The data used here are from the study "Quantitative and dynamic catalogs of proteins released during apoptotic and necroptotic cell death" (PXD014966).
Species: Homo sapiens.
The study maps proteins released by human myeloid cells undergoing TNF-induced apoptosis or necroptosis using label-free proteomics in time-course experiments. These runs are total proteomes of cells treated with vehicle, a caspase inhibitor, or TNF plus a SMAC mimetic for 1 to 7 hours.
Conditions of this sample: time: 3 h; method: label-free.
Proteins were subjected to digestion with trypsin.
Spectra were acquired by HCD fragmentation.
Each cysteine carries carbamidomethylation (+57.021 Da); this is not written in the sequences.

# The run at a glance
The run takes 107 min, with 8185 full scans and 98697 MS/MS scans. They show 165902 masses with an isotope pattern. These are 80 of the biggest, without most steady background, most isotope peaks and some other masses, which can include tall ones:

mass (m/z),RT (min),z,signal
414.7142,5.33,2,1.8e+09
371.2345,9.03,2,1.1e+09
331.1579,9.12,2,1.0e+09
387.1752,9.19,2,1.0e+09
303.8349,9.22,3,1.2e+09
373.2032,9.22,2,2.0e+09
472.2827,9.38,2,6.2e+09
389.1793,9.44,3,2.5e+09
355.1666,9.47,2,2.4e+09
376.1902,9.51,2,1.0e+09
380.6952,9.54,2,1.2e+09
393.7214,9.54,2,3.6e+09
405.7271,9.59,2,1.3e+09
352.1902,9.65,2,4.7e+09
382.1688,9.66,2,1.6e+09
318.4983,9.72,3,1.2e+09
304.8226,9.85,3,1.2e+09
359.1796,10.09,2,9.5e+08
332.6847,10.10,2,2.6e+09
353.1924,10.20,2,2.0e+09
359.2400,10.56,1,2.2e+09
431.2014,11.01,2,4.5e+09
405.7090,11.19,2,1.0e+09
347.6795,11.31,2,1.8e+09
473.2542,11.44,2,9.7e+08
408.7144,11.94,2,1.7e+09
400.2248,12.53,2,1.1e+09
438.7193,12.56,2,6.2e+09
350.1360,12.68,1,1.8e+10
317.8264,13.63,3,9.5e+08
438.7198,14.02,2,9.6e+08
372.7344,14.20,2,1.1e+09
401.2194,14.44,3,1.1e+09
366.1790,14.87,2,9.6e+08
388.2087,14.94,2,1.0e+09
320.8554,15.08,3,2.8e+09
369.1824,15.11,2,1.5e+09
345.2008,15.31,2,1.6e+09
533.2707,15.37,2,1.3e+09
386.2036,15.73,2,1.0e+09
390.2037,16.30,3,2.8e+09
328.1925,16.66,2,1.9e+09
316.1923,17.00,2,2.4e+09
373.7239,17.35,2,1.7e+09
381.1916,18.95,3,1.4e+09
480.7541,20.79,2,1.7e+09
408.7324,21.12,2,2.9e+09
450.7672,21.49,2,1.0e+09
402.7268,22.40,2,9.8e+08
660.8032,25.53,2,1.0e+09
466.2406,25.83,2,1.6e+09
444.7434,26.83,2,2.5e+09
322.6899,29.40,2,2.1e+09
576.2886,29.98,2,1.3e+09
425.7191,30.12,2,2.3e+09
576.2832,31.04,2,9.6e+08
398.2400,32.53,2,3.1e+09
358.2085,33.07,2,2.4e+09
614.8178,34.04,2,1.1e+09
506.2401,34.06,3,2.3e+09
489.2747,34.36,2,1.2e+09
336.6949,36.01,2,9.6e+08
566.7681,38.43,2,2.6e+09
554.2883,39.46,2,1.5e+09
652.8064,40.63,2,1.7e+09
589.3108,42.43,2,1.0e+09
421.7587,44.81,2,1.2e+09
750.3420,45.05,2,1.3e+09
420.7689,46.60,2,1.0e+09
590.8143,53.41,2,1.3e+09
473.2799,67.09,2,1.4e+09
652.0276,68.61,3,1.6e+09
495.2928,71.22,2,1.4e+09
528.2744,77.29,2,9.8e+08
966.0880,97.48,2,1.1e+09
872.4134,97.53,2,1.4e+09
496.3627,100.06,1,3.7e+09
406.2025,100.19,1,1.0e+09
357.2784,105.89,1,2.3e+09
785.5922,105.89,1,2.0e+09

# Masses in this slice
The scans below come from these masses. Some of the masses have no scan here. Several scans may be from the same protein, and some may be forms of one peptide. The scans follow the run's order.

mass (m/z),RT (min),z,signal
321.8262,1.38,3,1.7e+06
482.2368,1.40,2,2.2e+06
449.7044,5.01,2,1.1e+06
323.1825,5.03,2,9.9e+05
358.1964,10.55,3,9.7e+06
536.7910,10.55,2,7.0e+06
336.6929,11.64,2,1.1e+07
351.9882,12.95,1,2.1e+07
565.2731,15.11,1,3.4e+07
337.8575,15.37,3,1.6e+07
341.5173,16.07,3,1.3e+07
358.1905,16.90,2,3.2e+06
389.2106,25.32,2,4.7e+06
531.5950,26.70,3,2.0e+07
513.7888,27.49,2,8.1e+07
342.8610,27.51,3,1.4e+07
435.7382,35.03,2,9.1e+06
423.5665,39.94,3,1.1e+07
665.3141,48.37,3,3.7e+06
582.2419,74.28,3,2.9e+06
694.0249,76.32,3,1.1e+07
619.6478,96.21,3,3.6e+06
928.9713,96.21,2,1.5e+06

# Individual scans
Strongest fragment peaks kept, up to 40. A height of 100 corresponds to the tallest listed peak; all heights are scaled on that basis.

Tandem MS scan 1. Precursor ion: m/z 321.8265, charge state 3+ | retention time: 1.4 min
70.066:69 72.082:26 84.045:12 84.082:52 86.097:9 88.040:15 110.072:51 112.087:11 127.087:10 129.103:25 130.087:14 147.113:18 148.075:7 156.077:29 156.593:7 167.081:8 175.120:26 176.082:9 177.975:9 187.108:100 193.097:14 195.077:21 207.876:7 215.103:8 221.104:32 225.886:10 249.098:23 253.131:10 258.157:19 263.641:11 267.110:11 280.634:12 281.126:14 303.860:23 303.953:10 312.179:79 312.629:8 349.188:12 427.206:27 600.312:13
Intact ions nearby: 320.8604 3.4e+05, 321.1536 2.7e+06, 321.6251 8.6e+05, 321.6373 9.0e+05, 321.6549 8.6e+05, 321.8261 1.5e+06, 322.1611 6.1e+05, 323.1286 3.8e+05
Candidate: EHPGGTHTK (prob. 0.90)
Protein: Corepressor interacting with RBPJ 1 (CIR1, Q86X95)
Peaks accounted for:
70.066 69 Imm-P
72.082 26 unknown
84.045 12 Imm-E-H2O
84.082 52 Imm-K-NH3
86.097 9 unknown
88.040 15 unknown
110.072 51 Imm-H
112.087 11 unknown
127.087 10 unknown
129.103 25 y1-H2O
130.087 14 y1-NH3
147.113 18 y1
148.075 7 unknown
156.077 29 unknown
156.593 7 unknown
167.081 8 unknown
175.120 26 unknown
176.082 9 unknown
177.975 9 unknown
187.108 100 unknown
193.097 14 unknown
195.077 21 unknown
207.876 7 unknown
215.103 8 unknown
221.104 32 unknown
225.886 10 unknown
249.098 23 b2-H2O
253.131 10 unknown
258.157 19 unknown
263.641 11 unknown
267.110 11 b2
280.634 12 unknown
281.126 14 b6-H2O++
303.860 23 unknown
303.953 10 unknown
312.179 79 unknown
312.629 8 unknown
349.188 12 y7++
427.206 27 unknown
600.312 13 y6

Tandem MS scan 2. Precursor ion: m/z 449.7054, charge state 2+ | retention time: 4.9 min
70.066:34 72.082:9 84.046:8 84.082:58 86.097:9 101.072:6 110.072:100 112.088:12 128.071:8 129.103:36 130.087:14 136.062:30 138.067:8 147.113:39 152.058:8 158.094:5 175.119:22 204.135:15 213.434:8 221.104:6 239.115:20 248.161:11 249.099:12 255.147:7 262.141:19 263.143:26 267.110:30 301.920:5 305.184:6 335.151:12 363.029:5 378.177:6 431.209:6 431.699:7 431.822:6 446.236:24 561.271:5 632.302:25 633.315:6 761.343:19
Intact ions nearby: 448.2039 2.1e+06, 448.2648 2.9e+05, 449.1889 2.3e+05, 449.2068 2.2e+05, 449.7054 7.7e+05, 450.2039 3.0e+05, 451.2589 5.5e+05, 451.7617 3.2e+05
Candidate: HEADSSPR (prob. 0.99)
Protein: HCLS1-associated protein X-1 (HAX1, O00165)
Peaks accounted for:
70.066 34 Imm-P
72.082 9 unknown
84.046 8 Imm-E-H2O
84.082 58 unknown
86.097 9 unknown
101.072 6 unknown
110.072 100 Imm-H
112.088 12 Imm-R-NH3
128.071 8 unknown
129.103 36 unknown
130.087 14 unknown
136.062 30 unknown
138.067 8 unknown
147.113 39 unknown
152.058 8 unknown
158.094 5 y1-NH3
175.119 22 y1
204.135 15 unknown
213.434 8 unknown
221.104 6 unknown
239.115 20 a2
248.161 11 unknown
249.099 12 b2-H2O
255.147 7 y2-NH3
262.141 19 unknown
263.143 26 unknown
267.110 30 b2
301.920 5 unknown
305.184 6 unknown
335.151 12 unknown
363.029 5 unknown
378.177 6 unknown
431.209 6 unknown
431.699 7 unknown
431.822 6 unknown
446.236 24 y4
561.271 5 y5
632.302 25 y6
633.315 6 unknown
761.343 19 y7

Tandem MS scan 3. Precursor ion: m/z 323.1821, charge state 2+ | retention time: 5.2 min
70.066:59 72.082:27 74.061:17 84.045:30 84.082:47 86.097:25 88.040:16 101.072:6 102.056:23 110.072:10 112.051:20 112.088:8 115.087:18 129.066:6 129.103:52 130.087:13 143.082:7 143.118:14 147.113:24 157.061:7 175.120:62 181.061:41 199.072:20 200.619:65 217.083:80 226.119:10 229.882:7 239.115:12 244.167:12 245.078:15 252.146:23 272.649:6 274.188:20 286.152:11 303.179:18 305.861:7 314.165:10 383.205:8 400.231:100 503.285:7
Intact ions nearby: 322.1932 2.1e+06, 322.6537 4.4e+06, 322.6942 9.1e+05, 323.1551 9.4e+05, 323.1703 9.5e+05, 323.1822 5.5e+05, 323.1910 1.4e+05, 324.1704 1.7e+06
Candidate: no reliable match

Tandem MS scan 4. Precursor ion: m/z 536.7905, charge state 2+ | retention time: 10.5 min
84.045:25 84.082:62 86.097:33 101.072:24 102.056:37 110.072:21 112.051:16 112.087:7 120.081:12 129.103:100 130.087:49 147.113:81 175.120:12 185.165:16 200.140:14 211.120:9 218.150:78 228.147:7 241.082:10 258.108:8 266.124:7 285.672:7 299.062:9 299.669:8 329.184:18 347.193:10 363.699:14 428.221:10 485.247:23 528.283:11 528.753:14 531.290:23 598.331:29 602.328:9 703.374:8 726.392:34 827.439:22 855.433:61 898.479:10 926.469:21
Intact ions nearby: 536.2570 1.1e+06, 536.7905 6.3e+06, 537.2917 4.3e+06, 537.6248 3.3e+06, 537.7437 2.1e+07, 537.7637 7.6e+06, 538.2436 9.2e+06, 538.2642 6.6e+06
Candidate: ARQELQEAK (prob. 0.99)
Protein: Nuclear mitotic apparatus protein 1 (NUMA1, Q14980)
Peaks accounted for:
84.045 25 Imm-E-H2O
84.082 62 Imm-K-NH3
86.097 33 Imm-L/I
101.072 24 Imm-Q
102.056 37 Imm-E
110.072 21 unknown
112.051 16 unknown
112.087 7 Imm-R-NH3
120.081 12 unknown
129.103 100 y1-H2O
130.087 49 y1-NH3
147.113 81 y1
175.120 12 unknown
185.165 16 unknown
200.140 14 y2-H2O
211.120 9 b2-NH3
218.150 78 y2
228.147 7 b2
241.082 10 unknown
258.108 8 QE internal
266.124 7 unknown
285.672 7 unknown
299.062 9 unknown
299.669 8 b5++
329.184 18 y3-H2O
347.193 10 y3
363.699 14 b6++
428.221 10 b7++
485.247 23 b4
528.283 11 p-NH3++
528.753 14 unknown
531.290 23 unknown
598.331 29 b5
602.328 9 unknown
703.374 8 unknown
726.392 34 b6
827.439 22 a7
855.433 61 b7
898.479 10 a8
926.469 21 b8

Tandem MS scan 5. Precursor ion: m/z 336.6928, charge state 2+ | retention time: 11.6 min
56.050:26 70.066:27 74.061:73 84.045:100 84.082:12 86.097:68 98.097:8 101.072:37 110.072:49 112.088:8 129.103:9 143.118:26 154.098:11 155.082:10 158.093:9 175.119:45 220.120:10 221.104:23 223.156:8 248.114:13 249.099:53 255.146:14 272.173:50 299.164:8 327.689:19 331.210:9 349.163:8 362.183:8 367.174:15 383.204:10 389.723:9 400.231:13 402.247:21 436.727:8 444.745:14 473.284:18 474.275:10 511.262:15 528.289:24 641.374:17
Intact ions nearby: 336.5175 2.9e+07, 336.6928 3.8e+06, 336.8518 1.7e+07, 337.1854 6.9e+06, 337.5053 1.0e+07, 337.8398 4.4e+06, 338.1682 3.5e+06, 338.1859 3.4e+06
Candidate: QAAGGLR (prob. 0.95)
Protein: Nuclear mitotic apparatus protein 1 (NUMA1, Q14980) (or a close relative)
Peaks accounted for:
56.050 26 unknown
70.066 27 unknown
74.061 73 unknown
84.045 100 Imm-Q-NH3
84.082 12 unknown
86.097 68 Imm-L/I
98.097 8 unknown
101.072 37 a1
110.072 49 unknown
112.088 8 Imm-R-NH3
129.103 9 unknown
143.118 26 unknown
154.098 11 unknown
155.082 10 unknown
158.093 9 y1-NH3
175.119 45 y1
220.120 10 unknown
221.104 23 unknown
223.156 8 unknown
248.114 13 unknown
249.099 53 unknown
255.146 14 unknown
272.173 50 unknown
299.164 8 unknown
327.689 19 p-H2O++
331.210 9 unknown
349.163 8 unknown
362.183 8 unknown
367.174 15 b5-H2O
383.204 10 unknown
389.723 9 unknown
400.231 13 unknown
402.247 21 y4
436.727 8 unknown
444.745 14 unknown
473.284 18 y5
474.275 10 unknown
511.262 15 unknown
528.289 24 unknown
641.374 17 unknown

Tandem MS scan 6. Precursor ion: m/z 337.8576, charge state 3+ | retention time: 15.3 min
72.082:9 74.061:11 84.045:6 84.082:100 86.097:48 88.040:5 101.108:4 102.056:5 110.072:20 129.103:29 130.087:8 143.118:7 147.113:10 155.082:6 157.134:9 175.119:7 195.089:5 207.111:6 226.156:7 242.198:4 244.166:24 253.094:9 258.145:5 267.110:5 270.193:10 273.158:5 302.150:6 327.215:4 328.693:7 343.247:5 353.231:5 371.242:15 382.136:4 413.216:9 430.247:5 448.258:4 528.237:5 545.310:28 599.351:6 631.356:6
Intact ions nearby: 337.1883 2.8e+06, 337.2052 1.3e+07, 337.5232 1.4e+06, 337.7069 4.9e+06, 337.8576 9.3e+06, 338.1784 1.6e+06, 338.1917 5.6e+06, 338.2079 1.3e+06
Candidate: RLTLDHEK (prob. 0.99)
Protein: U3 small nucleolar ribonucleoprotein protein MPP10 (MPHOSPH10, O00566)
Peaks accounted for:
72.082 9 unknown
74.061 11 y1++
84.045 6 Imm-E-H2O
84.082 100 Imm-K-NH3
86.097 48 Imm-L/I
88.040 5 Imm-D
101.108 4 Imm-K
102.056 5 Imm-E
110.072 20 Imm-H
129.103 29 y1-H2O
130.087 8 y1-NH3
143.118 7 unknown
147.113 10 y1
155.082 6 unknown
157.134 9 unknown
175.119 7 unknown
195.089 5 unknown
207.111 6 y3++
226.156 7 unknown
242.198 4 a2
244.166 24 unknown
253.094 9 unknown
258.145 5 y2-H2O
267.110 5 unknown
270.193 10 b2
273.158 5 unknown
302.150 6 unknown
327.215 4 unknown
328.693 7 unknown
343.247 5 a3
353.231 5 b3-H2O
371.242 15 b3
382.136 4 DHE internal
413.216 9 y3
430.247 5 unknown
448.258 4 unknown
528.237 5 y4
545.310 28 unknown
599.351 6 b5
631.356 6 unknown

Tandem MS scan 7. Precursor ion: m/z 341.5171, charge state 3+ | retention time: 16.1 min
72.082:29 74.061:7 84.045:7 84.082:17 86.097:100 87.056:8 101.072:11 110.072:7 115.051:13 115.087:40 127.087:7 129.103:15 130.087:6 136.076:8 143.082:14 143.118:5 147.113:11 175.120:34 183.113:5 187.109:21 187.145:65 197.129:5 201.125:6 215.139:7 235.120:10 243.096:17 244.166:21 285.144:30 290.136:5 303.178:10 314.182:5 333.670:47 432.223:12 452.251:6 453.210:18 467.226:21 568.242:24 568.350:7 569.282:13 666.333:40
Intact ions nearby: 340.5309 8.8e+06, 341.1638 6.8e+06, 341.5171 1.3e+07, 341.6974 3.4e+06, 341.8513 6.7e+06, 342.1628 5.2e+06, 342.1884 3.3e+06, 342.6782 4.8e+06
Candidate: AATLPHEQR (prob. 0.99)
Protein: Alpha- and gamma-adaptin-binding protein p34 (AAGAB, Q6PD74)
Peaks accounted for:
72.082 29 unknown
74.061 7 Imm-T
84.045 7 Imm-E-H2O
84.082 17 unknown
86.097 100 Imm-L/I
87.056 8 unknown
101.072 11 Imm-Q
110.072 7 Imm-H
115.051 13 unknown
115.087 40 a2
127.087 7 unknown
129.103 15 unknown
130.087 6 unknown
136.076 8 unknown
143.082 14 b2
143.118 5 unknown
147.113 11 unknown
175.120 34 y1
183.113 5 unknown
187.109 21 unknown
187.145 65 TL-CO internal
197.129 5 TL-H2O internal
201.125 6 unknown
215.139 7 TL internal
235.120 10 PH internal
243.096 17 unknown
244.166 21 unknown
285.144 30 y4++
290.136 5 unknown
303.178 10 y2
314.182 5 unknown
333.670 47 y5++
432.223 12 y3
452.251 6 unknown
453.210 18 unknown
467.226 21 unknown
568.242 24 unknown
568.350 7 unknown
569.282 13 y4
666.333 40 y5

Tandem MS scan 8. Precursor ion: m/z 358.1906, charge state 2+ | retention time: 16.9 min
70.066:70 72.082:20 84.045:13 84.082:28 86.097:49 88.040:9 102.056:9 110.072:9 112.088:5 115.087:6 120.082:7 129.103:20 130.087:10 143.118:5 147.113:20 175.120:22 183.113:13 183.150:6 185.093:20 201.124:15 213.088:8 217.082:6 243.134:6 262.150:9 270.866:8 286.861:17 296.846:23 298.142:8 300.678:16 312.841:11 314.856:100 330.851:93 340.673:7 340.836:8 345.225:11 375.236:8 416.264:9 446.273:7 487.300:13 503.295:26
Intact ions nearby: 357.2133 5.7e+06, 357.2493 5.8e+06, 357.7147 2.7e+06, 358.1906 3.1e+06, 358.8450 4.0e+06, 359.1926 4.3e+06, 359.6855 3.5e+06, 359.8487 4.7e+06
Candidate: DPGALSR (prob. 0.95)
Protein: Three-prime repair exonuclease 1 (TREX1, Q9NSU2)
Peaks accounted for:
70.066 70 Imm-P
72.082 20 unknown
84.045 13 unknown
84.082 28 unknown
86.097 49 Imm-L/I
88.040 9 a1
102.056 9 unknown
110.072 9 unknown
112.088 5 Imm-R-NH3
115.087 6 unknown
120.082 7 unknown
129.103 20 unknown
130.087 10 unknown
143.118 5 unknown
147.113 20 unknown
175.120 22 y1
183.113 13 unknown
183.150 6 unknown
185.093 20 a2
201.124 15 unknown
213.088 8 b2
217.082 6 unknown
243.134 6 unknown
262.150 9 y2
270.866 8 unknown
286.861 17 unknown
296.846 23 unknown
298.142 8 unknown
300.678 16 y6++
312.841 11 unknown
314.856 100 unknown
330.851 93 unknown
340.673 7 unknown
340.836 8 unknown
345.225 11 unknown
375.236 8 y3
416.264 9 unknown
446.273 7 y4
487.300 13 unknown
503.295 26 y5

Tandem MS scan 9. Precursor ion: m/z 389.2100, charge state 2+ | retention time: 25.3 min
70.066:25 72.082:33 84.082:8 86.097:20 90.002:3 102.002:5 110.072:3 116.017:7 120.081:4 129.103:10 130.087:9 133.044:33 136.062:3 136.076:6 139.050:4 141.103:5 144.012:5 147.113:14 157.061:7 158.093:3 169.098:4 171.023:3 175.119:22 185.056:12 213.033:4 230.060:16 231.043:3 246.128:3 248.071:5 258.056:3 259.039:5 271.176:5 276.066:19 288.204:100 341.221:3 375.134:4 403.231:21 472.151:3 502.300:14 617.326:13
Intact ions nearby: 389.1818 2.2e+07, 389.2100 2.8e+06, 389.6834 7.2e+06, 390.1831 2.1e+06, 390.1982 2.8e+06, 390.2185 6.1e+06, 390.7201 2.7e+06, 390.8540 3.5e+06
Candidate: no reliable match

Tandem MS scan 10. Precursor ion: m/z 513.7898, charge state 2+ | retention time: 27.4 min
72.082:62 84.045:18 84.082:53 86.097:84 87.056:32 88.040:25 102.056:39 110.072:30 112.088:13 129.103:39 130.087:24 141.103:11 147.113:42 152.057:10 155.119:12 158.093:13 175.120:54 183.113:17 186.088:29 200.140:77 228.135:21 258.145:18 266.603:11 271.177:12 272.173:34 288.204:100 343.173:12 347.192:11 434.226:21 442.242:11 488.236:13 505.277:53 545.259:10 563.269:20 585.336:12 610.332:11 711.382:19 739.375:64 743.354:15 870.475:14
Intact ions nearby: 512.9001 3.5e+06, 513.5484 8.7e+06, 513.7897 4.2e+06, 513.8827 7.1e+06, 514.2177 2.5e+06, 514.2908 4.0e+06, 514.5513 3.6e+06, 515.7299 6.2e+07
Candidate: RGEVPAELR (prob. 0.99)
Protein: NSFL1 cofactor p47 (NSFL1C, Q9UNZ2)
Peaks accounted for:
72.082 62 Imm-V
84.045 18 Imm-E-H2O
84.082 53 unknown
86.097 84 Imm-L/I
87.056 32 unknown
88.040 25 unknown
102.056 39 Imm-E
110.072 30 unknown
112.088 13 Imm-R-NH3
129.103 39 unknown
130.087 24 unknown
141.103 11 unknown
147.113 42 unknown
152.057 10 unknown
155.119 12 unknown
158.093 13 y1-NH3
175.120 54 y1
183.113 17 unknown
186.088 29 unknown
200.140 77 unknown
228.135 21 unknown
258.145 18 unknown
266.603 11 unknown
271.177 12 y2-NH3
272.173 34 unknown
288.204 100 y2
343.173 12 b3
347.192 11 unknown
434.226 21 unknown
442.242 11 b4
488.236 13 unknown
505.277 53 p-NH3++
545.259 10 unknown
563.269 20 unknown
585.336 12 y5
610.332 11 b6
711.382 19 a7
739.375 64 b7
743.354 15 unknown
870.475 14 y8

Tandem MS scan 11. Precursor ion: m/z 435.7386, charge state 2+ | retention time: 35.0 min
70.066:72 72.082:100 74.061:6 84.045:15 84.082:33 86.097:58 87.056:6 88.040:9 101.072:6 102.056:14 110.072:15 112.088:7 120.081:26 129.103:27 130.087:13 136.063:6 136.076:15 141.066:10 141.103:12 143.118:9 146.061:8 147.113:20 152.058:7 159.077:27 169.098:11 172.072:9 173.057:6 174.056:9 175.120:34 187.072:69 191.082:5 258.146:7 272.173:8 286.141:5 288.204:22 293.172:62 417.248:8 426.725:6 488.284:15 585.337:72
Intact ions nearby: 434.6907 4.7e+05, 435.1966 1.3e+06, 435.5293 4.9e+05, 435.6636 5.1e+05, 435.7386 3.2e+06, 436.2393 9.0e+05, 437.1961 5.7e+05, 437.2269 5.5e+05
Compared with scan 10, this peptide measures about 156.10 Da lighter. The peaks in common include that scan's y1, y2 and y5. Shifted by that mass: that scan's b3 to 187.072 (b2 here), b4 to 286.141 (b3 here).
Candidate: GEVPAELR (prob. 0.99)
Protein: NSFL1 cofactor p47 (NSFL1C, Q9UNZ2)
Peaks accounted for:
70.066 72 Imm-P
72.082 100 Imm-V
74.061 6 unknown
84.045 15 Imm-E-H2O
84.082 33 unknown
86.097 58 Imm-L/I
87.056 6 unknown
88.040 9 unknown
101.072 6 unknown
102.056 14 Imm-E
110.072 15 unknown
112.088 7 Imm-R-NH3
120.081 26 unknown
129.103 27 unknown
130.087 13 unknown
136.063 6 unknown
136.076 15 unknown
141.066 10 unknown
141.103 12 PA-CO internal
143.118 9 unknown
146.061 8 unknown
147.113 20 unknown
152.058 7 unknown
159.077 27 a2
169.098 11 PA internal
172.072 9 unknown
173.057 6 unknown
174.056 9 unknown
175.120 34 y1
187.072 69 b2
191.082 5 unknown
258.146 7 a3
272.173 8 unknown
286.141 5 b3
288.204 22 y2
293.172 62 y5++
417.248 8 y3
426.725 6 unknown
488.284 15 y4
585.337 72 y5

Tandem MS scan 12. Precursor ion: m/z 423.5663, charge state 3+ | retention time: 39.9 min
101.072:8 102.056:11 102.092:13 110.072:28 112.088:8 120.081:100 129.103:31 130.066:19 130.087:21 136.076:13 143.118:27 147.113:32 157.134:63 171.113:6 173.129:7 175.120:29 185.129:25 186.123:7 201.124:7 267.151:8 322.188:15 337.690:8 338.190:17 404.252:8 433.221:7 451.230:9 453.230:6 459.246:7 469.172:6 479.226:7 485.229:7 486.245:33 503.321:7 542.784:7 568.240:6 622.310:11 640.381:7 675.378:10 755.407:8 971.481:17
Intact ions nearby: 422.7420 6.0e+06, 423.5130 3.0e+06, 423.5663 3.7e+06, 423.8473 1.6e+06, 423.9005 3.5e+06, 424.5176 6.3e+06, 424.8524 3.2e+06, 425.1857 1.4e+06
Candidate: LAISEDHVASVK (prob. 0.99)
Protein: Echinoderm microtubule-associated protein-like 4 (EML4, Q9HC35)
Peaks accounted for:
101.072 8 unknown
102.056 11 Imm-E
102.092 13 unknown
110.072 28 Imm-H
112.088 8 unknown
120.081 100 unknown
129.103 31 y1-H2O
130.066 19 unknown
130.087 21 y1-NH3
136.076 13 unknown
143.118 27 unknown
147.113 32 y1
157.134 63 a2
171.113 6 unknown
173.129 7 unknown
175.120 29 unknown
185.129 25 b2
186.123 7 unknown
201.124 7 unknown
267.151 8 unknown
322.188 15 unknown
337.690 8 unknown
338.190 17 unknown
404.252 8 y4
433.221 7 unknown
451.230 9 unknown
453.230 6 unknown
459.246 7 unknown
469.172 6 SEDH internal
479.226 7 unknown
485.229 7 unknown
486.245 33 y9++
503.321 7 y5
542.784 7 y10++
568.240 6 unknown
622.310 11 unknown
640.381 7 y6
675.378 10 unknown
755.407 8 y7
971.481 17 y9

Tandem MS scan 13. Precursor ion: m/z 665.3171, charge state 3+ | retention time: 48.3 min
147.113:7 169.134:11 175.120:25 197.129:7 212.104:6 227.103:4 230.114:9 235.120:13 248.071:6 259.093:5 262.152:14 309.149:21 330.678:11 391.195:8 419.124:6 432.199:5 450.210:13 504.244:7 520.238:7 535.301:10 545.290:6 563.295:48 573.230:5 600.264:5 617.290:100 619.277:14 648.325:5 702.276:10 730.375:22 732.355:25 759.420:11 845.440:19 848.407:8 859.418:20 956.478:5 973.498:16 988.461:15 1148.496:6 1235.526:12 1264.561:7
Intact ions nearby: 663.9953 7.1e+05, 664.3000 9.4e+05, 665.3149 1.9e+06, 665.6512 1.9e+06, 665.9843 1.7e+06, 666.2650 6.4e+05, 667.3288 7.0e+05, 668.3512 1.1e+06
Candidate: PHSQIPVSCEELPEESR (prob. 0.99)
Protein: Integrin alpha-L (ITGAL, P20701)
Peaks accounted for:
147.113 7 unknown
169.134 11 PV-CO internal
175.120 25 y1
197.129 7 PV internal
212.104 6 unknown
227.103 4 PE internal
230.114 9 unknown
235.120 13 b2
248.071 6 SC internal
259.093 5 EE internal
262.152 14 y2
309.149 21 y5++
330.678 11 b6++
391.195 8 y3
419.124 6 CEE internal
432.199 5 b4-H2O
450.210 13 b4
504.244 7 unknown
520.238 7 y4
535.301 10 a5
545.290 6 b5-H2O
563.295 48 b5
573.230 5 unknown
600.264 5 y5-NH3
617.290 100 y5
619.277 14 unknown
648.325 5 unknown
702.276 10 PVSCEE internal
730.375 22 y6
732.355 25 unknown
759.420 11 b7
845.440 19 unknown
848.407 8 unknown
859.418 20 y7
956.478 5 unknown
973.498 16 unknown
988.461 15 y8
1148.496 6 y9
1235.526 12 y10
1264.561 7 b11

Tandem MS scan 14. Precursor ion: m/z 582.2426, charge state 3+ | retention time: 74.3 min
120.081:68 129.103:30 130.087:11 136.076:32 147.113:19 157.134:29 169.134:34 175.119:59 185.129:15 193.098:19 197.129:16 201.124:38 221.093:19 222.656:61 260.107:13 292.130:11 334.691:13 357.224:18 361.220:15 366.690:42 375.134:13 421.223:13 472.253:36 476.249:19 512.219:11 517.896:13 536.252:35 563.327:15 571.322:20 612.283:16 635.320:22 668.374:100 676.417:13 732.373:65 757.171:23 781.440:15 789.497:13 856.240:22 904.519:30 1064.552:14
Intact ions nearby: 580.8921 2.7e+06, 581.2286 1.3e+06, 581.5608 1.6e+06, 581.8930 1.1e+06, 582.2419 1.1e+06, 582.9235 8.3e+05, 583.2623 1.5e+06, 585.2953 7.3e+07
Candidate: GAEEMETVIPVDVM(ox)R with an iron(III) ion in place of three protons (+52.911 Da); the site is not settled (prob. 0.40)
Protein: Parkinson disease protein 7 (PARK7, Q99497), if the peptide is right
Peaks accounted for:
120.081 68 unknown
129.103 30 unknown
130.087 11 unknown
136.076 32 unknown
147.113 19 unknown
157.134 29 unknown
169.134 34 unknown
175.119 59 y1
185.129 15 unknown
193.098 19 unknown
197.129 16 unknown
201.124 38 unknown
221.093 19 unknown
222.656 61 unknown
260.107 13 unknown
292.130 11 unknown
334.691 13 y6-CH4SO++
357.224 18 y3-CH4SO
361.220 15 unknown
366.690 42 y6++
375.134 13 unknown
421.223 13 y3
472.253 36 y4-CH4SO
476.249 19 unknown
512.219 11 unknown
517.896 13 unknown
536.252 35 y4
563.327 15 unknown
571.322 20 y5-CH4SO
612.283 16 unknown
635.320 22 y5
668.374 100 y6-CH4SO
676.417 13 unknown
732.373 65 y6
757.171 23 unknown
781.440 15 unknown
789.497 13 unknown
856.240 22 unknown
904.519 30 unknown
1064.552 14 unknown

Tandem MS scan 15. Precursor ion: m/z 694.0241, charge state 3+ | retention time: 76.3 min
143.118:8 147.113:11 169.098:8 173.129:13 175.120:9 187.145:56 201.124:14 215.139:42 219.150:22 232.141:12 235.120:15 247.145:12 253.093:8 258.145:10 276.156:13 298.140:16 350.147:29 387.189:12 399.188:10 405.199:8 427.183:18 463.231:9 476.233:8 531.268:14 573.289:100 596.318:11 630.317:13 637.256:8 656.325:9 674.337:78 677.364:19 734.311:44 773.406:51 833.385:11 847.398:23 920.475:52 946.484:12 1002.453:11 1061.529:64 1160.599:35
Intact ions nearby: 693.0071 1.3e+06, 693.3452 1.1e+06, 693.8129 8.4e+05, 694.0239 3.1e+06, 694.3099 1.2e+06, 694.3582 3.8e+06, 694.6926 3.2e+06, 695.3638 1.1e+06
Candidate: TLLPHDPTADVFVTPAEEK (prob. 0.99)
Protein: Ribosome biogenesis protein BRX1 homolog (BRIX1, Q8TDN6)
Peaks accounted for:
143.118 8 unknown
147.113 11 y1
169.098 8 PA internal
173.129 13 VT-CO internal
175.120 9 unknown
187.145 56 a2
201.124 14 VT internal
215.139 42 b2
219.150 22 VF-CO internal
232.141 12 unknown
235.120 15 PH internal
247.145 12 VF internal
253.093 8 HD internal
258.145 10 y2-H2O
276.156 13 y2
298.140 16 PAE internal
350.147 29 PHD internal
387.189 12 y3-H2O
399.188 10 TPAE internal
405.199 8 y3
427.183 18 PAEE internal
463.231 9 LPHD internal
476.233 8 y4
531.268 14 b10++
573.289 100 y5
596.318 11 unknown
630.317 13 unknown
637.256 8 unknown
656.325 9 y6-H2O
674.337 78 y6
677.364 19 b6
734.311 44 unknown
773.406 51 y7
833.385 11 unknown
847.398 23 unknown
920.475 52 y8
946.484 12 unknown
1002.453 11 unknown
1061.529 64 b10
1160.599 35 b11

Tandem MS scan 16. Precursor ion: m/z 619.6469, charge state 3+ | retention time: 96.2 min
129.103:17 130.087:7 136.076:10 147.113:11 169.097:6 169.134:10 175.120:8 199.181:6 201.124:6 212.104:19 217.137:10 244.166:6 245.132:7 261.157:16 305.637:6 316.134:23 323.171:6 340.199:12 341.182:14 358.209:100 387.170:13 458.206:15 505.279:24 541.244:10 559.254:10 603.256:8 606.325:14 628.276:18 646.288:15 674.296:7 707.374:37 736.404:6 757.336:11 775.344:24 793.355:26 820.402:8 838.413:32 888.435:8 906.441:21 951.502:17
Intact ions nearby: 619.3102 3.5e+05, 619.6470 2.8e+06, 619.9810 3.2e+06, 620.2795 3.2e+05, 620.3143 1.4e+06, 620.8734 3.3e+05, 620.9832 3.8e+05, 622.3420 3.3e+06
Candidate: PAM(ox)AATSFILMTTFPNK (prob. 0.99)
Protein: NSFL1 cofactor p47 (NSFL1C, Q9UNZ2)
Peaks accounted for:
129.103 17 y1-H2O
130.087 7 y1-NH3
136.076 10 unknown
147.113 11 y1
169.097 6 b2
169.134 10 unknown
175.120 8 unknown
199.181 6 unknown
201.124 6 unknown
212.104 19 PN internal
217.137 10 LM-CO internal
244.166 6 unknown
245.132 7 LM internal
261.157 16 y2
305.637 6 unknown
316.134 23 b3
323.171 6 b4-CH4SO
340.199 12 y3-H2O
341.182 14 y3-NH3
358.209 100 y3
387.170 13 b4
458.206 15 b5
505.279 24 y4
541.244 10 b6-H2O
559.254 10 b6
603.256 8 unknown
606.325 14 y5
628.276 18 b7-H2O
646.288 15 b7
674.296 7 unknown
707.374 37 y6
736.404 6 unknown
757.336 11 unknown
775.344 24 b8-H2O
793.355 26 b8
820.402 8 y7-H2O
838.413 32 y7
888.435 8 b9-H2O
906.441 21 b9
951.502 17 y8

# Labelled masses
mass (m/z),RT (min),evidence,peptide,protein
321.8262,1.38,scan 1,EHPGGTHTK,CIR1
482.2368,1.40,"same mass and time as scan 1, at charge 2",EHPGGTHTK,CIR1
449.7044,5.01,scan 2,HEADSSPR,HAX1
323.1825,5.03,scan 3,no label,-
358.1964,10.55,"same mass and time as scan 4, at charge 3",ARQELQEAK,NUMA1
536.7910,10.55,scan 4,ARQELQEAK,NUMA1
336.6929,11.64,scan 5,QAAGGLR,NUMA1 (or a close relative)
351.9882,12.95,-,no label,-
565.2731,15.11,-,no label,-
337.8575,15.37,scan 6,RLTLDHEK,MPHOSPH10
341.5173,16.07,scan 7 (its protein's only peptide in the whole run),AATLPHEQR,AAGAB (rests on one peptide)
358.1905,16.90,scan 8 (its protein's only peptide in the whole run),DPGALSR,TREX1 (rests on one peptide)
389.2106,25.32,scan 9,no label,-
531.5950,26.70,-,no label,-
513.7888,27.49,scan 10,RGEVPAELR,NSFL1C
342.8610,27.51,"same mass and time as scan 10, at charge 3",RGEVPAELR,NSFL1C
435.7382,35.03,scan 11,GEVPAELR,NSFL1C
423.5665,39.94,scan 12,LAISEDHVASVK,EML4
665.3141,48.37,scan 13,PHSQIPVSCEELPEESR,ITGAL
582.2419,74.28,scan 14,GAEEMETVIPVDVM(ox)R with an iron(III) ion in place of three protons (+52.911 Da); the site is not settled (only a guess),"PARK7, if the peptide is right"
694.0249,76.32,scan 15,TLLPHDPTADVFVTPAEEK,BRIX1
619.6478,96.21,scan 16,PAM(ox)AATSFILMTTFPNK,NSFL1C
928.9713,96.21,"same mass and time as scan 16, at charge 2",PAM(ox)AATSFILMTTFPNK,NSFL1C

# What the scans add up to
- Scans 4 and 5: 2 peptides of Nuclear mitotic apparatus protein 1 (NUMA1, Q14980). These scans cover residues 845-853 and 1390-1396 of its 2115 residues. 1 of the peptides could also come from a close relative.
- Scans 10, 11 and 16: 3 peptides of NSFL1 cofactor p47 (NSFL1C, Q9UNZ2). These scans cover residues 215-223 and 330-346 of its 370 residues.